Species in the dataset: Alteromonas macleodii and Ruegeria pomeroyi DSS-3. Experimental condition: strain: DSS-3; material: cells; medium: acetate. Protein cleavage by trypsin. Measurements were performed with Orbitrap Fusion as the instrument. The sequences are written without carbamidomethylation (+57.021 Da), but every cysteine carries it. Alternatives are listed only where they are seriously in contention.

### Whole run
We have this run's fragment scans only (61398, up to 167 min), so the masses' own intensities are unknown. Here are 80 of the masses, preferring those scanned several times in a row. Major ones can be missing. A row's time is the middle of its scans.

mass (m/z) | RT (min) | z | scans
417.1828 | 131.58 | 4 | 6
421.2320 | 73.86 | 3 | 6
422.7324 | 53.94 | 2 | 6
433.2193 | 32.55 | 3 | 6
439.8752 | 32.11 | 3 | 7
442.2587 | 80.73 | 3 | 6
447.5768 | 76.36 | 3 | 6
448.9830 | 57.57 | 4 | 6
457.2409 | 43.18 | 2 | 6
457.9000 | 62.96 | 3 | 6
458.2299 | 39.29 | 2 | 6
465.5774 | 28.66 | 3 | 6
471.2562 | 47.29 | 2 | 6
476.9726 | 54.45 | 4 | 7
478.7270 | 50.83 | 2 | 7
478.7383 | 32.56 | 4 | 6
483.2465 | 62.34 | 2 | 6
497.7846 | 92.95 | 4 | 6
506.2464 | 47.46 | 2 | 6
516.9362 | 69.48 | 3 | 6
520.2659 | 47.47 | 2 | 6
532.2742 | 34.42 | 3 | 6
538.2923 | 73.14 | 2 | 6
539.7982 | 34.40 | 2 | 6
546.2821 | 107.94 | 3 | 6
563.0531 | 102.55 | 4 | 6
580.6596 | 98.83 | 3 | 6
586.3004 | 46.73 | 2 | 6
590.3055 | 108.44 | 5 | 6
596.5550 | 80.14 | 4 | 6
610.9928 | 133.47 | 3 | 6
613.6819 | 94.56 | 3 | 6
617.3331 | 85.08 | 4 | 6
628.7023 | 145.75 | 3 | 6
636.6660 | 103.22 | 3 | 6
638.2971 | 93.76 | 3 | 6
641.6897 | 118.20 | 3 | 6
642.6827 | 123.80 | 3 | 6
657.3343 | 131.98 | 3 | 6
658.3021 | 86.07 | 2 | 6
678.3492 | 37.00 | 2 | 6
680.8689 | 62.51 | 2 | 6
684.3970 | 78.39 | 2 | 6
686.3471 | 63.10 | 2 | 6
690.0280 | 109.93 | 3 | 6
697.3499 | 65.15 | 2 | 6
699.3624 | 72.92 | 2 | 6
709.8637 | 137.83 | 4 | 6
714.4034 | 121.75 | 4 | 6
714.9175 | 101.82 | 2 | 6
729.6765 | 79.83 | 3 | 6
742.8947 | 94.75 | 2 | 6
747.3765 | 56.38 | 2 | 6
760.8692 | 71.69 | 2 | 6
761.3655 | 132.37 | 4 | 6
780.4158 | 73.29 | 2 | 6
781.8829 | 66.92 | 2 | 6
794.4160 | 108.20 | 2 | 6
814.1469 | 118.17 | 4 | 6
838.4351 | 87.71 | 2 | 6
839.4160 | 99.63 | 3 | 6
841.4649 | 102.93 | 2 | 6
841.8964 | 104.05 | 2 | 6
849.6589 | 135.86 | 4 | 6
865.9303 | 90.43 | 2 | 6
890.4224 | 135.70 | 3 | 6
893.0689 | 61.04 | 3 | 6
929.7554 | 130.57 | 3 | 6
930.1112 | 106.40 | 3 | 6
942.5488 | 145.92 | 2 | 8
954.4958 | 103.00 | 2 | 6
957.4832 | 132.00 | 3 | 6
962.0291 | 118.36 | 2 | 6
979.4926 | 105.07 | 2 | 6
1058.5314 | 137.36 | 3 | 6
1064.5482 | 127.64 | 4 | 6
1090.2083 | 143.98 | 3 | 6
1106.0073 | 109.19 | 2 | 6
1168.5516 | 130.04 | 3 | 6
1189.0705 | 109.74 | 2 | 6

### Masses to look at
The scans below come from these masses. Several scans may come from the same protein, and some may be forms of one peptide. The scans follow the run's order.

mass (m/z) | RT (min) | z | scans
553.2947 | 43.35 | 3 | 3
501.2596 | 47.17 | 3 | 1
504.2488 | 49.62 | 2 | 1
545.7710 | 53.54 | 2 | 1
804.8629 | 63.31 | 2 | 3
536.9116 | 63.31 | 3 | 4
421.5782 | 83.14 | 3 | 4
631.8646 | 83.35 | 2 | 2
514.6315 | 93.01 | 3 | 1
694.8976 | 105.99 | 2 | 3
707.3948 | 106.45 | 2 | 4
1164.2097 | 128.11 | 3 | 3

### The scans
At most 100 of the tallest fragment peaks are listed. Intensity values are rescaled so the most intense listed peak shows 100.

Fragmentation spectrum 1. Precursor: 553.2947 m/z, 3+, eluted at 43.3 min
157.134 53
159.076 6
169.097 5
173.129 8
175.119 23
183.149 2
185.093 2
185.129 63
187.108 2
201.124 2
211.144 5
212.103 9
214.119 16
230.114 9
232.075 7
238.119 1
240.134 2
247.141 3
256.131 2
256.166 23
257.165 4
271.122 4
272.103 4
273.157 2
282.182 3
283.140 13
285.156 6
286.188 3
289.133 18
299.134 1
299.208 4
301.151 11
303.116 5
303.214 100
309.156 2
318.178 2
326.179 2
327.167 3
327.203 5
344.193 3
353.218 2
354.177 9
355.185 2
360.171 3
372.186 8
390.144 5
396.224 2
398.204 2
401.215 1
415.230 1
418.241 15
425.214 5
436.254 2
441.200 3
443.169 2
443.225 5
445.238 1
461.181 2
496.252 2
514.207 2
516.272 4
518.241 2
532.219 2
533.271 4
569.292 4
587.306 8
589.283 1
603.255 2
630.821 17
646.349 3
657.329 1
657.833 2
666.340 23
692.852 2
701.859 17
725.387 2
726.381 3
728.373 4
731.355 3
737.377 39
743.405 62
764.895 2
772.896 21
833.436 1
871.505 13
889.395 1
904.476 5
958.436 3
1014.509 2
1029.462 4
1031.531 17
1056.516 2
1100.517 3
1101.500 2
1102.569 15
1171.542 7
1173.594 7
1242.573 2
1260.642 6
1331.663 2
Interpreted peaks: 175.119 [y1]; 303.214 [y2]; 418.241 [y3]; 533.271 [y4]; 646.349 [y5]; 743.405 [y6]; 871.505 [y7]; 436.254 [y7²⁺]; 1031.531 [y8]; 516.272 [y8²⁺]; 1102.569 [y9]; 1173.594 [y10]; 587.306 [y10²⁺]; 1260.642 [y11]; 630.821 [y11²⁺]; 1331.663 [y12]; 666.340 [y12²⁺]; 701.859 [y13²⁺]; 737.377 [y14²⁺]; 772.896 [y15²⁺]; 185.129 [b2]; 256.166 [b3]; 327.203 [b4]; 286.188 [y2-NH3]; 401.215 [y3-NH3]; 726.381 [y6-NH3]; 1014.509 [y8-NH3]; 657.329 [y12-H2O²⁺]; 657.833 [y12-NH3²⁺]; 692.852 [y13-H2O²⁺]; 728.373 [y14-H2O²⁺]; 157.134 [a2]; 299.208 [a4]; 159.076 [int AS]; 183.149 [int PI-CO]; 211.144 [int PI]; 212.103 [int AAS-H2O]; 214.119 [int AAA]; 230.114 [int AAS]; 232.075 [int AC]; 285.156 [int AAAA]; 289.133 [int CK]; 301.151 [int AAAS]; 360.171 [int ACK]; 390.144 [int SAAC]; 441.200 [int PIDD]; 569.292 [int PIDDK]
Suggested sequence: LAAAASAACKPIDDKR
Match probability: 99%
Protein: Xanthine dehydrogenase family protein, medium subunit (SPOA0412, Q5LKG9)

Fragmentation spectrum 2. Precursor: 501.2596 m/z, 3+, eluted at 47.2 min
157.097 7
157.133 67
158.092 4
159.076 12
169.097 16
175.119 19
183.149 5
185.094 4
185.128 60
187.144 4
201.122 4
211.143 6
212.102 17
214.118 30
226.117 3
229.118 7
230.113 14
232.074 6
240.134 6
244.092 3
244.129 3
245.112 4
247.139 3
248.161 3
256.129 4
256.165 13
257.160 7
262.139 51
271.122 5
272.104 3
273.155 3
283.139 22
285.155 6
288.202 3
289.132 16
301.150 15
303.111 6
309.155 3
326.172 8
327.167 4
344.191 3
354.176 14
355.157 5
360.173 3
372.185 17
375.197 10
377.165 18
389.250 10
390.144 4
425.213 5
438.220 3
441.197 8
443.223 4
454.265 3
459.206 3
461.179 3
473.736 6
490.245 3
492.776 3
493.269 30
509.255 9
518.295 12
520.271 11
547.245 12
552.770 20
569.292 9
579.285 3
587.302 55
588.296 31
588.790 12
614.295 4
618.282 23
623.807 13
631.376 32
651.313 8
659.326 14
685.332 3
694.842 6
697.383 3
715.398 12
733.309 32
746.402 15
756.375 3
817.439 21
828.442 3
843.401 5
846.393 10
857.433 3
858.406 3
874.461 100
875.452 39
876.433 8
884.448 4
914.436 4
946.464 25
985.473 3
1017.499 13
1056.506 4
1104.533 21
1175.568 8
Against scan 1, the neutral mass is about 156.11 Da lighter. Recurring here: that scan's b2 and b3. Moved by the same mass: scan 1's y3 to 262.139 (y2 here), y4 to 377.165 (y3 here), y5 to 490.245 (y4 here), y6 to 587.302 (y5 here), y7 to 715.398 (y6 here).
Interpreted peaks: 262.139 [y2]; 377.165 [y3]; 490.245 [y4]; 587.302 [y5]; 715.398 [y6]; 438.220 [y7²⁺]; 946.464 [y8]; 473.736 [y8²⁺]; 1017.499 [y9]; 509.255 [y9²⁺]; 1104.533 [y10]; 552.770 [y10²⁺]; 1175.568 [y11]; 623.807 [y12²⁺]; 659.326 [y13²⁺]; 694.842 [y14²⁺]; 185.128 [b2]; 256.165 [b3]; 244.129 [y2-H2O]; 245.112 [y2-NH3]; 569.292 [y5-H2O]; 697.383 [y6-H2O]; 858.406 [y7-NH3]; 579.285 [y11-H2O²⁺]; 157.133 [a2]; 212.102 [int AAS-H2O]; 214.118 [int AAA]; 230.113 [int AAS]; 285.155 [int AAAA]; 301.150 [int AAAS]; 303.111 [int AAC]; 326.172 [int PID]; 390.144 [int SAAC]; 441.197 [int PIDD]; 454.265 [int KPID]
Suggested sequence: LAAAASAACKPIDDK
Match probability: 99%
Protein: Xanthine dehydrogenase family protein, medium subunit (SPOA0412, Q5LKG9)
Likely also present: KGADIETLR [z=2] - 175.119 [y1]; 257.160 [b3]; 288.202 [y2]; 372.185 [b4]; 389.250 [y3]; 518.295 [y4]; 631.376 [y5]; 746.402 [y6]; 817.439 [y7]; 828.442 [b8]; 874.461 [y8]

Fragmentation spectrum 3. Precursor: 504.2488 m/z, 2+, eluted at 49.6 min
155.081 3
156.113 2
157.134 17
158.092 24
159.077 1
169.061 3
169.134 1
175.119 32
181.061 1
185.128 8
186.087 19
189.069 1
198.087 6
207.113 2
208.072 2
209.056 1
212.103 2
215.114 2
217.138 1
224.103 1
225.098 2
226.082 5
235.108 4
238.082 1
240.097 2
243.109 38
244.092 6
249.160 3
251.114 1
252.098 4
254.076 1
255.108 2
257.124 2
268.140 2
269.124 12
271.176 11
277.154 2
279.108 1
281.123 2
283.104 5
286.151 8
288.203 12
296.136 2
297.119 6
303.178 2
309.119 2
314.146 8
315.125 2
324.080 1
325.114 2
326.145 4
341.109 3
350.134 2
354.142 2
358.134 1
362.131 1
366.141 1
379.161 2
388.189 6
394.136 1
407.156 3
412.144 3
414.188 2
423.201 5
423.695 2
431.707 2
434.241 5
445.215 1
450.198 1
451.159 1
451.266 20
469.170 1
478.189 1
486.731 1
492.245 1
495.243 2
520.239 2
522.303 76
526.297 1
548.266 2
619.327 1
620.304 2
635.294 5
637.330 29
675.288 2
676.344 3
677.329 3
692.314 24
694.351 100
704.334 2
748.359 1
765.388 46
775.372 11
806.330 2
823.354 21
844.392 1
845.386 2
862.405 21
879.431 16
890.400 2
Interpreted peaks: 175.119 [y1]; 288.203 [y2]; 451.266 [y3]; 522.303 [y4]; 637.330 [y5]; 694.351 [y6]; 765.388 [y7]; 879.431 [y8]; 243.109 [b3]; 314.146 [b4]; 158.092 [y1-NH3]; 271.176 [y2-NH3]; 434.241 [y3-NH3]; 620.304 [y5-NH3]; 676.344 [y6-H2O]; 677.329 [y6-NH3]; 748.359 [y7-NH3]; 862.405 [y8-NH3]; 431.707 [y8-NH3²⁺]; 225.098 [b3-H2O]; 226.082 [b3-NH3]; 296.136 [b4-H2O]; 297.119 [b4-NH3]; 354.142 [b5-NH3]; 469.170 [b6-NH3]; 215.114 [a3]; 286.151 [a4]; 495.243 [p-H2O²⁺]; 186.087 [int AN]; 207.113 [int AY-CO]; 235.108 [int AY]; 244.092 [int AGD]; 249.160 [int YL-CO]; 257.124 [int ANA]; 277.154 [int YL]; 350.134 [int DAY]; 358.134 [int NAGD]; 407.156 [int GDAY]
Suggested sequence: GANAGDAYLR
Match probability: 99%
Protein: Xanthine dehydrogenase family protein, medium subunit (SPOA0412, Q5LKG9)

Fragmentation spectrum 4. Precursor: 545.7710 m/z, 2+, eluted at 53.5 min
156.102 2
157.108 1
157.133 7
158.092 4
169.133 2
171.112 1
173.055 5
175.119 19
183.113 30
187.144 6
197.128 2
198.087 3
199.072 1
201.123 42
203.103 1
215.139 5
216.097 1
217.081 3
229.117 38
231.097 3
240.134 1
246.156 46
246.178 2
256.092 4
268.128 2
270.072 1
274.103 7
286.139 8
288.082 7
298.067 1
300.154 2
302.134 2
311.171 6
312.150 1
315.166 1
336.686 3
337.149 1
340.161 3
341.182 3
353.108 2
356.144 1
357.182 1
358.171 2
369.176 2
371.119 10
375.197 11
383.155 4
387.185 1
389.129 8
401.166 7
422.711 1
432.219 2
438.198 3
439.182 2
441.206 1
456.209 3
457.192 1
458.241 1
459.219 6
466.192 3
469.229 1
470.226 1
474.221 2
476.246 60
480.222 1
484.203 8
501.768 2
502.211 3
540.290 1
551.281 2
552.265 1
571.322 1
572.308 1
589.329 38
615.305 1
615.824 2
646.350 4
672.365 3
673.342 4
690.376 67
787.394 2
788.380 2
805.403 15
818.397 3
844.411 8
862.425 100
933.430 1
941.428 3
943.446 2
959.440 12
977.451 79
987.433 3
Interpreted peaks: 175.119 [y1]; 246.156 [y2]; 375.197 [y3]; 476.246 [y4]; 589.329 [y5]; 690.376 [y6]; 805.403 [y7]; 862.425 [y8]; 977.451 [y9]; 229.117 [b2]; 286.139 [b3]; 401.166 [b4]; 502.211 [b5]; 157.108 [y1-H2O]; 158.092 [y1-NH3]; 358.171 [y3-NH3]; 459.219 [y4-NH3]; 571.322 [y5-H2O]; 572.308 [y5-NH3]; 672.365 [y6-H2O]; 336.686 [y6-H2O²⁺]; 787.394 [y7-H2O]; 788.380 [y7-NH3]; 844.411 [y8-H2O]; 422.711 [y8-H2O²⁺]; 959.440 [y9-H2O]; 480.222 [y9-H2O²⁺]; 268.128 [b3-H2O]; 383.155 [b4-H2O]; 484.203 [b5-H2O]; 201.123 [a2]; 474.221 [a5]; 173.055 [int DG]; 187.144 [int TI-CO]; 197.128 [int TI-H2O]; 199.072 [int DT-H2O]; 203.103 [int TE-CO]; 215.139 [int TI]; 217.081 [int DT]; 231.097 [int TE]; 256.092 [int GDT-H2O]; 274.103 [int GDT]; 288.082 [int DGD]; 302.134 [int TEA]; 387.185 [int GDTI]; 389.129 [int DGDT]
Suggested sequence: LDGDTITEAR
Match probability: 99%
Protein: Xanthine dehydrogenase family protein, medium subunit (SPOA0412, Q5LKG9)

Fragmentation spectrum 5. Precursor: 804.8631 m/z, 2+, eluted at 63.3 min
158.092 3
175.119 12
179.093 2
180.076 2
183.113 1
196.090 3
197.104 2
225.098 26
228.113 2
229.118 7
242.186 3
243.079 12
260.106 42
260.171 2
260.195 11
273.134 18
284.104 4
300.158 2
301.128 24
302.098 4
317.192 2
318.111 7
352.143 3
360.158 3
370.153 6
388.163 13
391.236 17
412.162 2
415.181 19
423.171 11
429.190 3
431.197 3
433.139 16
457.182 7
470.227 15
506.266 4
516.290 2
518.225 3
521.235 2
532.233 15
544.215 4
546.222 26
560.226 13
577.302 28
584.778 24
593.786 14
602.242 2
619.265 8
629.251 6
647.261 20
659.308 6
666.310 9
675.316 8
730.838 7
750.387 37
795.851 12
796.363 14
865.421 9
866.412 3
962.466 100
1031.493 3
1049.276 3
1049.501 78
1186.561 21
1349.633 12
Interpreted peaks: 175.119 [y1]; 317.192 [y3]; 516.290 [y5]; 750.387 [y7]; 865.421 [y8]; 962.466 [y9]; 1049.501 [y10]; 1186.561 [y11]; 593.786 [y11²⁺]; 1349.633 [y12]; 675.316 [y12²⁺]; 260.106 [b2]; 423.171 [b3]; 560.226 [b4]; 647.261 [b5]; 158.092 [y1-NH3]; 1031.493 [y10-H2O]; 584.778 [y11-H2O²⁺]; 666.310 [y12-H2O²⁺]; 730.838 [y13-NH3²⁺]; 243.079 [b2-NH3]; 629.251 [b5-H2O]; 532.233 [a4]; 619.265 [a5]; 795.851 [p-H2O²⁺]; 796.363 [p-NH3²⁺]; 197.104 [int HS-CO]; 225.098 [int HS]; 273.134 [int YH-CO]; 301.128 [int YH]; 370.153 [int YHS-H2O]; 388.163 [int YHS]; 429.190 [int QYH]; 518.225 [int PDSFA]
Suggested sequence: MQYHSPDSFAQAAR
Match probability: 99%
Protein: Xanthine dehydrogenase family protein, medium subunit (SPOA0412, Q5LKG9)

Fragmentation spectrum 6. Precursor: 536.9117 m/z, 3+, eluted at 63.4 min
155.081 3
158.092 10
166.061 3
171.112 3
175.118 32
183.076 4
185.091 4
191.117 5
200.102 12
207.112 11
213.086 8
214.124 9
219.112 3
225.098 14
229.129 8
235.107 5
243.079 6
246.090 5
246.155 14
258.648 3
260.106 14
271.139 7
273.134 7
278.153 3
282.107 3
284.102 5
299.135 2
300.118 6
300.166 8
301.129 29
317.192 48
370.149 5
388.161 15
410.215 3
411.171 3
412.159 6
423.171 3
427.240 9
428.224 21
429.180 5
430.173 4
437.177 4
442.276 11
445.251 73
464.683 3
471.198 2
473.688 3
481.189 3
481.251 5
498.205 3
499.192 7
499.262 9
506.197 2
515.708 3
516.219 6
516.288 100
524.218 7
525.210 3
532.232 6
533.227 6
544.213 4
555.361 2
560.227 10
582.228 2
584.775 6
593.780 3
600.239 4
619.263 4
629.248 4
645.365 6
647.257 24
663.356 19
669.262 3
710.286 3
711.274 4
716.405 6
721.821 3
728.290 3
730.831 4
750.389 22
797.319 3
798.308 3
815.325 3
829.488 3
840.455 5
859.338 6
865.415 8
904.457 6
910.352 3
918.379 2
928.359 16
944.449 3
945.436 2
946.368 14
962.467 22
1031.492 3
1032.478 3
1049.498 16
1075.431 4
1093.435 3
Same neutral mass as scan 5, at another charge and at about the same time. Recurring here: scan 5's y1, y3, y5, y7, y8, y9, y10 and y11²⁺.
Interpreted peaks: 175.118 [y1]; 246.155 [y2]; 317.192 [y3]; 445.251 [y4]; 516.288 [y5]; 258.648 [y5²⁺]; 663.356 [y6]; 750.389 [y7]; 865.415 [y8]; 962.467 [y9]; 1049.498 [y10]; 593.780 [y11²⁺]; 260.106 [b2]; 423.171 [b3]; 560.227 [b4]; 647.257 [b5]; 859.338 [b7]; 430.173 [b7²⁺]; 946.368 [b8]; 473.688 [b8²⁺]; 1093.435 [b9]; 158.092 [y1-NH3]; 229.129 [y2-NH3]; 300.166 [y3-NH3]; 427.240 [y4-H2O]; 428.224 [y4-NH3]; 499.262 [y5-NH3]; 944.449 [y9-H2O]; 945.436 [y9-NH3]; 1031.492 [y10-H2O]; 1032.478 [y10-NH3]; 584.775 [y11-H2O²⁺]; 730.831 [y13-NH3²⁺]; 243.079 [b2-NH3]; 629.248 [b5-H2O]; 928.359 [b8-H2O]; 464.683 [b8-H2O²⁺]; 1075.431 [b9-H2O]; 532.232 [a4]; 619.263 [a5]; 918.379 [a8]; 185.091 [int SP]; 191.117 [int FA-CO]; 200.102 [int AQ]; 207.112 [int SF-CO]; 213.086 [int PD]; 219.112 [int FA]; 225.098 [int HS]; 235.107 [int SF]; 271.139 [int AQA]; 273.134 [int YH-CO]; 282.107 [int SPD-H2O]; 300.118 [int SPD]; 301.129 [int YH]; 370.149 [int YHS-H2O]; 388.161 [int YHS]; 437.177 [int HSPD]; 516.219 [int QYHS]
Suggested sequence: MQYHSPDSFAQAAR
Match probability: 99%
Protein: Xanthine dehydrogenase family protein, medium subunit (SPOA0412, Q5LKG9)

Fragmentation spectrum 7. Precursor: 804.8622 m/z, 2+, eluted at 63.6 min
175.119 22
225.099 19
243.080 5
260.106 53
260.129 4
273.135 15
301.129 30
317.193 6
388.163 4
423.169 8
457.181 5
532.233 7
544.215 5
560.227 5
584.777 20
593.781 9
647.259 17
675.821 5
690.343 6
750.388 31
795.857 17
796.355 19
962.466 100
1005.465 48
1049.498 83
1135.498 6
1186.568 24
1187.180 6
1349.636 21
Same precursor as scan 5 and at about the same time. Recurring here: scan 5's b5, y1, y3, y7, y9, y10, y11 and y11²⁺.
Interpreted peaks: 175.119 [y1]; 317.193 [y3]; 750.388 [y7]; 962.466 [y9]; 1049.498 [y10]; 1186.568 [y11]; 593.781 [y11²⁺]; 260.106 [b2]; 423.169 [b3]; 560.227 [b4]; 647.259 [b5]; 584.777 [y11-H2O²⁺]; 243.080 [b2-NH3]; 532.233 [a4]; 795.857 [p-H2O²⁺]; 796.355 [p-NH3²⁺]; 225.099 [int HS]; 273.135 [int YH-CO]; 301.129 [int YH]; 388.163 [int YHS]
Suggested sequence: MQYHSPDSFAQAAR
Match probability: 99%
Protein: Xanthine dehydrogenase family protein, medium subunit (SPOA0412, Q5LKG9)

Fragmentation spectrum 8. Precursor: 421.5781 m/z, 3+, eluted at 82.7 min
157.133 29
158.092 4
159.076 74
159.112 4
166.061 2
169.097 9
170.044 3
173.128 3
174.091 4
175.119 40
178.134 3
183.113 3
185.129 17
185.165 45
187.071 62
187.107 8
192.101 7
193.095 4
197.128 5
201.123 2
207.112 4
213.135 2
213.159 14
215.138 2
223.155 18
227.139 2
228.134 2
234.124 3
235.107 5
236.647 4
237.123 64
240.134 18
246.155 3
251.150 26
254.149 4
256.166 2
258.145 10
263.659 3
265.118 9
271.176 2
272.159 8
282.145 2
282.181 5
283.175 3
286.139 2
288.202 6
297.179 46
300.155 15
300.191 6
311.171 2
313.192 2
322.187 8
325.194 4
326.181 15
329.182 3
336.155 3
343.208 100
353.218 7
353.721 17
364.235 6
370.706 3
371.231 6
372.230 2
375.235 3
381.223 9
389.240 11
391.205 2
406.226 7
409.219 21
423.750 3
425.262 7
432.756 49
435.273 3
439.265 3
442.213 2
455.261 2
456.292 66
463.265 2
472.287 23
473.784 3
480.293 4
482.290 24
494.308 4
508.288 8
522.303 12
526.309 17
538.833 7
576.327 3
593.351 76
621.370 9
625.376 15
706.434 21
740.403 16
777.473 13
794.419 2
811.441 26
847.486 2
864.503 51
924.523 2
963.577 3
Interpreted peaks: 175.119 [y1]; 246.155 [y2]; 343.208 [y3]; 456.292 [y4]; 593.351 [y5]; 297.179 [y5²⁺]; 706.434 [y6]; 353.721 [y6²⁺]; 777.473 [y7]; 389.240 [y7²⁺]; 864.503 [y8]; 432.756 [y8²⁺]; 963.577 [y9]; 482.290 [y9²⁺]; 538.833 [y10²⁺]; 187.071 [b2]; 300.155 [b3]; 158.092 [y1-NH3]; 326.181 [y3-NH3]; 439.265 [y4-NH3]; 576.327 [y5-NH3]; 423.750 [y8-H2O²⁺]; 282.145 [b3-H2O]; 159.076 [a2]; 272.159 [a3]; 157.133 [int AL-CO]; 159.112 [int VS-CO]; 169.097 [int PA]; 185.129 [int AL]; 185.165 [int LV-CO]; 187.107 [int VS]; 213.159 [int LV]; 223.155 [int LH-CO]; 240.134 [int VSA-H2O]; 251.150 [int LH]; 258.145 [int VSA]; 282.181 [int IPA]; 300.191 [int LVS]; 322.187 [int ALH]; 364.235 [int LHI]; 371.231 [int LVSA]; 409.219 [int SALH]; 435.273 [int ALHI]
Suggested sequence: GELVSALHIPAR
Match probability: 99%
Protein: Xanthine dehydrogenase family protein, medium subunit (SPOA0412, Q5LKG9)
Likely also present: TYALADVTHLR [z=3] - 265.118 [b2]; 288.202 [y2]; 336.155 [b3]; 425.262 [y3]; 526.309 [y4]; 625.376 [y5]; 740.403 [y6]; 811.441 [y7]; 924.523 [y8]

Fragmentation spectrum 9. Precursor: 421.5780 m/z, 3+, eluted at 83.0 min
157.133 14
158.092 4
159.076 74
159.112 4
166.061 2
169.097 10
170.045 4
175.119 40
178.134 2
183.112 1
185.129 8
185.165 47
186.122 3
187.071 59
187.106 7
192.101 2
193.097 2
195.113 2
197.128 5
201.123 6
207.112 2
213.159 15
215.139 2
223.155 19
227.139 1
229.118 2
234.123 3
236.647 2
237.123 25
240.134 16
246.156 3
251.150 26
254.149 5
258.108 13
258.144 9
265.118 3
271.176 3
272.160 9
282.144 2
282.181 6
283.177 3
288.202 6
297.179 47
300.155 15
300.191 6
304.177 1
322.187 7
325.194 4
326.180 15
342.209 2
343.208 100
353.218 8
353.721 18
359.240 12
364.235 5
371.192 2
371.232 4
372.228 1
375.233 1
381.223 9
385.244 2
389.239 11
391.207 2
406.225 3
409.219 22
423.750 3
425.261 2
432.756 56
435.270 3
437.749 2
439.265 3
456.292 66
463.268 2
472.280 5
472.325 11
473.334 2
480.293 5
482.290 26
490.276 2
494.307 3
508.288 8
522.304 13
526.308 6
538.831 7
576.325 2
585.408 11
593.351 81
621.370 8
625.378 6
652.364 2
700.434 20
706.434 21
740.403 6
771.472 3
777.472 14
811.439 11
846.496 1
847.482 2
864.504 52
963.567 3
The same precursor as scan 8 and at about the same time. Shared peaks include scan 8's y6²⁺, y7, y7²⁺, y8, y8²⁺, y9, y9²⁺ and y10²⁺.
Interpreted peaks: 175.119 [y1]; 246.156 [y2]; 343.208 [y3]; 456.292 [y4]; 593.351 [y5]; 297.179 [y5²⁺]; 706.434 [y6]; 353.721 [y6²⁺]; 777.472 [y7]; 389.239 [y7²⁺]; 864.504 [y8]; 432.756 [y8²⁺]; 963.567 [y9]; 482.290 [y9²⁺]; 538.831 [y10²⁺]; 187.071 [b2]; 300.155 [b3]; 158.092 [y1-NH3]; 326.180 [y3-NH3]; 439.265 [y4-NH3]; 576.325 [y5-NH3]; 846.496 [y8-H2O]; 847.482 [y8-NH3]; 423.750 [y8-H2O²⁺]; 282.144 [b3-H2O]; 652.364 [b7-H2O]; 159.076 [a2]; 272.160 [a3]; 157.133 [int AL-CO]; 159.112 [int VS-CO]; 169.097 [int PA]; 185.129 [int AL]; 185.165 [int LV-CO]; 187.106 [int VS]; 213.159 [int LV]; 223.155 [int LH-CO]; 240.134 [int VSA-H2O]; 251.150 [int LH]; 258.144 [int VSA]; 282.181 [int IPA]; 300.191 [int LVS]; 322.187 [int ALH]; 364.235 [int LHI]; 409.219 [int SALH]; 435.270 [int ALHI]
Suggested sequence: GELVSALHIPAR
Match probability: 99%
Protein: Xanthine dehydrogenase family protein, medium subunit (SPOA0412, Q5LKG9)
Likely also present: TYALADVTHLR [z=3] - 265.118 [b2]; 288.202 [y2]; 425.261 [y3]; 526.308 [y4]; 625.378 [y5]; 740.403 [y6]; 811.439 [y7]

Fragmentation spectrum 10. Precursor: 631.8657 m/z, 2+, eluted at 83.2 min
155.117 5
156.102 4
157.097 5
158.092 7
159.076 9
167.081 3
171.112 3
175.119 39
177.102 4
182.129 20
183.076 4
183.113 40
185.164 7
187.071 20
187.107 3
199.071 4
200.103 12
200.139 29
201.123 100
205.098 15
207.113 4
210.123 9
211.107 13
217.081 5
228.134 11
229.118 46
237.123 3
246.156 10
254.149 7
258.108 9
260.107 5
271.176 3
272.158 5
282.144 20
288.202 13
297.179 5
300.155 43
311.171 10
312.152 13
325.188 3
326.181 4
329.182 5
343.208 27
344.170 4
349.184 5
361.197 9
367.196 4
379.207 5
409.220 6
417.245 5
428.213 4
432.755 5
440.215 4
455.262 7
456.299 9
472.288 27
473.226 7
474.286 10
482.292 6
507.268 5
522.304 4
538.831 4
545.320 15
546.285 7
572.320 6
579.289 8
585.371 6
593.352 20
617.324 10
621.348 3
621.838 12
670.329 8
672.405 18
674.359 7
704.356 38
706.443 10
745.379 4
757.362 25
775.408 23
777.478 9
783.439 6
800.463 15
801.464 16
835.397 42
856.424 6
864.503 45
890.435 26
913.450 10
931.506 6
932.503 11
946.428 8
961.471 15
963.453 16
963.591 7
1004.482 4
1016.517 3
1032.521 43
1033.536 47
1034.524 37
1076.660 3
The same neutral mass as scan 8, in a different charge state and at about the same time. Shared peaks include scan 8's y4, y5, y6, y7, y8, y8²⁺, y9²⁺ and y10²⁺.
Interpreted peaks: 175.119 [y1]; 246.156 [y2]; 343.208 [y3]; 456.299 [y4]; 593.352 [y5]; 706.443 [y6]; 777.478 [y7]; 864.503 [y8]; 432.755 [y8²⁺]; 482.292 [y9²⁺]; 1076.660 [y10]; 538.831 [y10²⁺]; 187.071 [b2]; 300.155 [b3]; 158.092 [y1-NH3]; 326.181 [y3-NH3]; 282.144 [b3-H2O]; 159.076 [a2]; 272.158 [a3]; 409.220 [int SALH]
Suggested sequence: GELVSALHIPAR
Match probability: 99%
Protein: Xanthine dehydrogenase family protein, medium subunit (SPOA0412, Q5LKG9)
Likely also present: QVTMQSLPSIR [z=2] - 228.134 [b2]; 288.202 [y2]; 329.182 [b3]; 472.288 [y4]; 585.371 [y5]; 672.405 [y6]; 800.463 [y7]; 931.506 [y8]

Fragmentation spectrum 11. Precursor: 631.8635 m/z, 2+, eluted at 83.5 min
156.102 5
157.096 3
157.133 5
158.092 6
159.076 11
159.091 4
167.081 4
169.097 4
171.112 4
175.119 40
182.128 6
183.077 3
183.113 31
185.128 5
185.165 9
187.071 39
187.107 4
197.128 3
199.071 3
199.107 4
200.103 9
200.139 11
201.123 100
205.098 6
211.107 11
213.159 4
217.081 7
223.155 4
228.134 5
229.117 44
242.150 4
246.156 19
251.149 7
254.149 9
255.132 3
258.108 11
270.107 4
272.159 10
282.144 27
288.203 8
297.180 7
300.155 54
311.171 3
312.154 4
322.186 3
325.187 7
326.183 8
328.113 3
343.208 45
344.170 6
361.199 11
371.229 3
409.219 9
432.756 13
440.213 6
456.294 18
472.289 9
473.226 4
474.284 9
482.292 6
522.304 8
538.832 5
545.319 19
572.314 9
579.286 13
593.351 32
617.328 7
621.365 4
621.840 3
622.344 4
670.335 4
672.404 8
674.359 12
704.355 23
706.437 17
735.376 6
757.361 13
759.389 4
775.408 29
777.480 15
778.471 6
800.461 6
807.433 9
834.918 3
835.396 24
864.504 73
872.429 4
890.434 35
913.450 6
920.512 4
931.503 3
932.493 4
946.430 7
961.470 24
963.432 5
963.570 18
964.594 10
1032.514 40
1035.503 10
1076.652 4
The same neutral mass as scan 8, in a different charge state. Shared peaks include that scan's y4, y5, y6, y8, y8²⁺, y9, y9²⁺ and y10²⁺.
Interpreted peaks: 175.119 [y1]; 246.156 [y2]; 343.208 [y3]; 456.294 [y4]; 593.351 [y5]; 706.437 [y6]; 864.504 [y8]; 432.756 [y8²⁺]; 963.570 [y9]; 482.292 [y9²⁺]; 1076.652 [y10]; 538.832 [y10²⁺]; 187.071 [b2]; 300.155 [b3]; 807.433 [b8]; 920.512 [b9]; 158.092 [y1-NH3]; 326.183 [y3-NH3]; 282.144 [b3-H2O]; 159.076 [a2]; 272.159 [a3]; 322.186 [int ALH]; 371.229 [int LVSA]; 409.219 [int SALH]
Suggested sequence: GELVSALHIPAR
Match probability: 99%
Protein: Xanthine dehydrogenase family protein, medium subunit (SPOA0412, Q5LKG9)
Likely also present: EVAADTEALWR [z=2] - 229.117 [b2]; 361.199 [y2]; 474.284 [y3]; 545.319 [y4]; 674.359 [y5]; 775.408 [y6]; 890.434 [y7]; 961.470 [y8]; 1032.514 [y9]

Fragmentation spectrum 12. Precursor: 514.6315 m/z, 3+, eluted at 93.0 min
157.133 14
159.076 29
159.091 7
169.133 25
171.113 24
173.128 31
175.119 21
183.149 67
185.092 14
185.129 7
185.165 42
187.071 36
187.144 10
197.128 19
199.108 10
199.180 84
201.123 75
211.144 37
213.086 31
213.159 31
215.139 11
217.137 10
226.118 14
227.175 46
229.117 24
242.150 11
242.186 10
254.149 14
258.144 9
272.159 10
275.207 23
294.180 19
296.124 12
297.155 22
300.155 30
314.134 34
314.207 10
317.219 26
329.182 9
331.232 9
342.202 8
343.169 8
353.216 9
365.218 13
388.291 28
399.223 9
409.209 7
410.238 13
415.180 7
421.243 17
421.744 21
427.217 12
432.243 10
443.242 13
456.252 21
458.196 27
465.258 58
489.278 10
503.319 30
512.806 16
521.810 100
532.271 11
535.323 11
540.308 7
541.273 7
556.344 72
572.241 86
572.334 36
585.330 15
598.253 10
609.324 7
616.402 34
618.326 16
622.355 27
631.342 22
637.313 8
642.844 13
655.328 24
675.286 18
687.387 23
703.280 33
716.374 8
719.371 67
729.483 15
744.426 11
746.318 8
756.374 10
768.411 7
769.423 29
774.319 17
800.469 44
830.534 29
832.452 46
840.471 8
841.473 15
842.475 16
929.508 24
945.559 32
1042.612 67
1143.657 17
Interpreted peaks: 275.207 [y2]; 388.291 [y3]; 503.319 [y4]; 616.402 [y5]; 729.483 [y6]; 830.534 [y7]; 945.559 [y8]; 1042.612 [y9]; 521.810 [y9²⁺]; 1143.657 [y10]; 572.334 [y10²⁺]; 187.071 [b2]; 300.155 [b3]; 399.223 [b4]; 512.806 [y9-H2O²⁺]; 159.076 [a2]; 272.159 [a3]; 296.124 [int TPD-H2O]; 314.134 [int TPD]; 314.207 [int IVT]; 342.202 [int LID]; 415.180 [int TPDT]; 427.217 [int PDTL]; 655.328 [int PDTLID]
Suggested sequence: ADIVTPDTLIDIKK
Match probability: 99%
Protein: Xanthine dehydrogenase family protein, medium subunit (SPOA0412, Q5LKG9)
Likely also present: RADDNMAFSGLAFK [z=3] - 294.180 [y2]; 365.218 [y3]; 458.196 [b4]; 535.323 [y5]; 572.241 [b5]; 622.355 [y6]; 703.280 [b6]; 769.423 [y7]; 774.319 [b7]

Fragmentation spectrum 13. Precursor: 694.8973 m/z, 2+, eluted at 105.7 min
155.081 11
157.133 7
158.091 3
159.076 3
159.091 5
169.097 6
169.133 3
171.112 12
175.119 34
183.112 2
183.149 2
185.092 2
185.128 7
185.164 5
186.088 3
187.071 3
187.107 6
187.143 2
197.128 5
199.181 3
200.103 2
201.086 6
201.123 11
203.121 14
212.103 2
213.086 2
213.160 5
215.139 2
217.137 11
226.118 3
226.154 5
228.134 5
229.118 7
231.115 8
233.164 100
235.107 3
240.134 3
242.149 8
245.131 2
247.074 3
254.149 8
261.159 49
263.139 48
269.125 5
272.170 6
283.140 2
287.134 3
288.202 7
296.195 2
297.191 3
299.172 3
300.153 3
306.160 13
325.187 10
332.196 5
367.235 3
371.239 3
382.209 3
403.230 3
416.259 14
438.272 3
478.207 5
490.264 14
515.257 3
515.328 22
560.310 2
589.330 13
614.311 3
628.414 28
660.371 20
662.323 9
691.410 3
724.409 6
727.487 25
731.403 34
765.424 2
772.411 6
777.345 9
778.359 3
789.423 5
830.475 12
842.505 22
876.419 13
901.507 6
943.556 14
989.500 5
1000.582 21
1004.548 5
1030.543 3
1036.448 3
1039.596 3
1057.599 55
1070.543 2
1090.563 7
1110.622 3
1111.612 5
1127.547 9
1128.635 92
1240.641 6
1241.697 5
Interpreted peaks: 175.119 [y1]; 288.202 [y2]; 416.259 [y3]; 515.328 [y4]; 628.414 [y5]; 727.487 [y6]; 842.505 [y7]; 943.556 [y8]; 1000.582 [y9]; 1057.599 [y10]; 1128.635 [y11]; 261.159 [b2]; 332.196 [b3]; 158.091 [y1-NH3]; 1039.596 [y10-H2O]; 1110.622 [y11-H2O]; 1111.612 [y11-NH3]; 233.164 [a2]; 157.133 [int LA-CO]; 159.076 [int GT]; 185.128 [int LA]; 185.164 [int VL-CO]; 186.088 [int AGG]; 213.160 [int VL]; 228.134 [int VQ]; 242.149 [int QL]; 287.134 [int AGGT]
Suggested sequence: FLAGGTDVLVQLR
Match probability: 99%
Protein: Xanthine dehydrogenase family protein, medium subunit (SPOA0412, Q5LKG9)
Likely also present: VAQTLVDALGDMR [z=2] - 171.112 [b2]; 299.172 [b3]; 306.160 [y2]; 478.207 [y4]; 662.323 [y6]; 876.419 [y8]; 989.500 [y9]

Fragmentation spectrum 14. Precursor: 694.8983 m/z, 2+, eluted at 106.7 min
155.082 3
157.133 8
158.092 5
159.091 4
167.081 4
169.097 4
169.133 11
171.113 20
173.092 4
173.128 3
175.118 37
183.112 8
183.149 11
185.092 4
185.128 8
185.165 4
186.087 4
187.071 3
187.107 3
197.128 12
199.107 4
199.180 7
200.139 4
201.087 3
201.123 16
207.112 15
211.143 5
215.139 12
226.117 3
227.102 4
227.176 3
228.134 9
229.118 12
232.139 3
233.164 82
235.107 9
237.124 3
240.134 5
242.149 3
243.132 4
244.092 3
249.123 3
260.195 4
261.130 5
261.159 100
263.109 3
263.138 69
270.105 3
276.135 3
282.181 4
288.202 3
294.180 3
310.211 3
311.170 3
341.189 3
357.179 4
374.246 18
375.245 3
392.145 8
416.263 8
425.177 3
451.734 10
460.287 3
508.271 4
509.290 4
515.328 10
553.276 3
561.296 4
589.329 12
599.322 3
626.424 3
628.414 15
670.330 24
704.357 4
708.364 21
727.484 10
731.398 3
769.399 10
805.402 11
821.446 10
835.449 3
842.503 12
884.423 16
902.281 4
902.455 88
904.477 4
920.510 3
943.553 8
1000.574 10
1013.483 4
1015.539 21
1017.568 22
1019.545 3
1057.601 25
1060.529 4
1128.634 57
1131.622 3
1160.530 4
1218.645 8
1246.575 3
The same precursor as scan 13. Shared peaks include that scan's y4, y5, y6, y7, y8, y9, y10 and y11.
Interpreted peaks: 175.118 [y1]; 288.202 [y2]; 416.263 [y3]; 515.328 [y4]; 628.414 [y5]; 727.484 [y6]; 842.503 [y7]; 943.553 [y8]; 1000.574 [y9]; 1057.601 [y10]; 1128.634 [y11]; 261.159 [b2]; 158.092 [y1-NH3]; 233.164 [a2]; 186.087 [int AGG]; 242.149 [int LAG]
Suggested sequence: FLAGGTDVLVQLR
Match probability: 99%
Protein: Xanthine dehydrogenase family protein, medium subunit (SPOA0412, Q5LKG9)

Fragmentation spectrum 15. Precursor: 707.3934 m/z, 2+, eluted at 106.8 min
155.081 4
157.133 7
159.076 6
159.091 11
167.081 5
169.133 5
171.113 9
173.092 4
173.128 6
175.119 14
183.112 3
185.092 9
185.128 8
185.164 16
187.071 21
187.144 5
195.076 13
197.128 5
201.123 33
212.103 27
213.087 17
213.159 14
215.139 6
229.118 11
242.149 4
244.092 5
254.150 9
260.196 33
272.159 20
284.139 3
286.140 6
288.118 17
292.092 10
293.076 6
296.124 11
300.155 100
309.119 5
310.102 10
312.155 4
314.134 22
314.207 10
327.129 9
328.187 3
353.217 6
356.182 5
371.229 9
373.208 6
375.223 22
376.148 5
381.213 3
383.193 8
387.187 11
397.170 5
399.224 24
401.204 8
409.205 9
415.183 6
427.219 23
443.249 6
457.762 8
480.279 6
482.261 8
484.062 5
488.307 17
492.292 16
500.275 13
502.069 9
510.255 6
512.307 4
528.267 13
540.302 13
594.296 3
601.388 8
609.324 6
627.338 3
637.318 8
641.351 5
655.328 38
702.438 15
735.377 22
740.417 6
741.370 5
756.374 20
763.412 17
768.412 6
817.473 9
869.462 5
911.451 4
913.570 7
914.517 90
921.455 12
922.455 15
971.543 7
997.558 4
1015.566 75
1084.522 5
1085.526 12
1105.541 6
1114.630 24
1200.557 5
Against scan 12, the neutral mass is about 128.10 Da lighter. The peaks in common include that scan's b2, b3 and b4. Moved by the same mass: that scan's y3 to 260.196 (y2 here), y4 to 375.223 (y3 here), y5 to 488.307 (y4 here), y6 to 601.388 (y5 here), y7 to 702.438 (y6 here).
Interpreted peaks: 260.196 [y2]; 375.223 [y3]; 488.307 [y4]; 601.388 [y5]; 702.438 [y6]; 817.473 [y7]; 914.517 [y8]; 457.762 [y8²⁺]; 1015.566 [y9]; 1114.630 [y10]; 187.071 [b2]; 300.155 [b3]; 399.224 [b4]; 500.275 [b5]; 997.558 [y9-H2O]; 381.213 [b4-H2O]; 482.261 [b5-H2O]; 159.076 [a2]; 272.159 [a3]; 371.229 [a4]; 296.124 [int TPD-H2O]; 314.134 [int TPD]; 314.207 [int IVT]; 328.187 [int DIV]; 415.183 [int TPDT]; 427.219 [int PDTL]; 443.249 [int DTLI]; 540.302 [int PDTLI]; 655.328 [int PDTLID]
Suggested sequence: ADIVTPDTLIDIK
Match probability: 99%
Protein: Xanthine dehydrogenase family protein, medium subunit (SPOA0412, Q5LKG9)

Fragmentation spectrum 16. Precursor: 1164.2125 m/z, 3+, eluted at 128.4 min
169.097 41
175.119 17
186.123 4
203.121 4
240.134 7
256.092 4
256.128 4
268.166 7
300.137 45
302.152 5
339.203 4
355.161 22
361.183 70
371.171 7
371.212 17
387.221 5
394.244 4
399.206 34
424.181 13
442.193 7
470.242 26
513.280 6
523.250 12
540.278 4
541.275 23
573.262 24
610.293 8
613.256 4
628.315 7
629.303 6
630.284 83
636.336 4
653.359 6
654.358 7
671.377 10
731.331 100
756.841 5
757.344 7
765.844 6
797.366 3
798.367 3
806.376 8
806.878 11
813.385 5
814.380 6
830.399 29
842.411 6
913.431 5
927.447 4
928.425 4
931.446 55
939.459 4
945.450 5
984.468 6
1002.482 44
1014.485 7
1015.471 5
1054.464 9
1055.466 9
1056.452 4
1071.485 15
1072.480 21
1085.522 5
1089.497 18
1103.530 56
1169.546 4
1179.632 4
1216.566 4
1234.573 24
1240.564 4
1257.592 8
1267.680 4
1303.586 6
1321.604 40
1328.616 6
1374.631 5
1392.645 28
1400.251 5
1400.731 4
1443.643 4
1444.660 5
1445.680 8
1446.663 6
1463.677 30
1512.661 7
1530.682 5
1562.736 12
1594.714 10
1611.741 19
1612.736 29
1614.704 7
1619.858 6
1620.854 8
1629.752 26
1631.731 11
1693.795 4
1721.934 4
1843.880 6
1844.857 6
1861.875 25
Interpreted peaks: 175.119 [y1]; 361.183 [y3]; 573.262 [y5]; 630.284 [y6]; 731.331 [y7]; 830.399 [y8]; 931.446 [y9]; 1103.530 [y11]; 1234.573 [y12]; 1321.604 [y13]; 1392.645 [y14]; 1463.677 [y15]; 1562.736 [y16]; 1693.795 [y17]; 1861.875 [y19]; 387.221 [b4]; 671.377 [b7]; 945.450 [b9]; 1089.497 [b11]; 1257.592 [b13]; 1328.616 [b14]; 1443.643 [b15]; 1530.682 [b16]; 1629.752 [b17]; 613.256 [y6-NH3]; 913.431 [y9-H2O]; 1085.522 [y11-H2O]; 1216.566 [y12-H2O]; 1303.586 [y13-H2O]; 1374.631 [y14-H2O]; 1445.680 [y15-H2O]; 1446.663 [y15-NH3]; 1843.880 [y19-H2O]; 1844.857 [y19-NH3]; 1594.714 [y33-NH3²⁺]; 268.166 [b3-H2O]; 540.278 [b6-H2O]; 653.359 [b7-H2O]; 813.385 [b8-H2O]; 814.380 [b8-NH3]; 928.425 [b9-NH3]; 1071.485 [b11-H2O]; 1072.480 [b11-NH3]; 1240.564 [b13-NH3]; 1512.661 [b16-H2O]; 1611.741 [b17-H2O]; 1612.736 [b17-NH3]; 169.097 [int PA]; 240.134 [int PAA]; 256.128 [int SPA]; 300.137 [int PAM]; 302.152 [int AMV]; 355.161 [int PAAD]; 399.206 [int VPAM]; 442.193 [int PAADS]; 470.242 [int PAMVA]; 541.275 [int PAMVAA]
Suggested sequence: ATLTGNLCNGSPAADSVPAMVAASMTATVTGPDGER
Match probability: 99%
Protein: Xanthine dehydrogenase family protein, medium subunit (SPOA0412, Q5LKG9)

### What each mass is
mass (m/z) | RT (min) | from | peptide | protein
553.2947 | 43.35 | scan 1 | LAAAASAACKPIDDKR | Xanthine dehydrogenase family protein, medium subunit (Q5LKG9)
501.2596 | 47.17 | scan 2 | LAAAASAACKPIDDK | Xanthine dehydrogenase family protein, medium subunit (Q5LKG9)
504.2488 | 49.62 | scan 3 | GANAGDAYLR | Xanthine dehydrogenase family protein, medium subunit (Q5LKG9)
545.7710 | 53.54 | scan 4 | LDGDTITEAR | Xanthine dehydrogenase family protein, medium subunit (Q5LKG9)
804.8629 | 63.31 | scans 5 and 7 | MQYHSPDSFAQAAR | Xanthine dehydrogenase family protein, medium subunit (Q5LKG9)
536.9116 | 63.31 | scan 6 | MQYHSPDSFAQAAR | Xanthine dehydrogenase family protein, medium subunit (Q5LKG9)
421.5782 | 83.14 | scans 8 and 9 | GELVSALHIPAR | Xanthine dehydrogenase family protein, medium subunit (Q5LKG9)
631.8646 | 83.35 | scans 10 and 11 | GELVSALHIPAR | Xanthine dehydrogenase family protein, medium subunit (Q5LKG9)
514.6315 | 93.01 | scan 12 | ADIVTPDTLIDIKK | Xanthine dehydrogenase family protein, medium subunit (Q5LKG9)
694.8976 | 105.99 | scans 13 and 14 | FLAGGTDVLVQLR | Xanthine dehydrogenase family protein, medium subunit (Q5LKG9)
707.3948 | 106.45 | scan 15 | ADIVTPDTLIDIK | Xanthine dehydrogenase family protein, medium subunit (Q5LKG9)
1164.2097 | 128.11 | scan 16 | ATLTGNLCNGSPAADSVPAMVAASMTATVTGPDGER | Xanthine dehydrogenase family protein, medium subunit (Q5LKG9)

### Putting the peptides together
- Scans 1, 2, 3, 4, 5, 6, 7, 8, 9, 10, 11, 12, 13, 14, 15 and 16: 10 peptides of Xanthine dehydrogenase family protein, medium subunit (SPOA0412, Q5LKG9). These scans cover residues 1-14, 25-51, 106-141, 160-181, 201-210 and 243-258 of its 293 residues.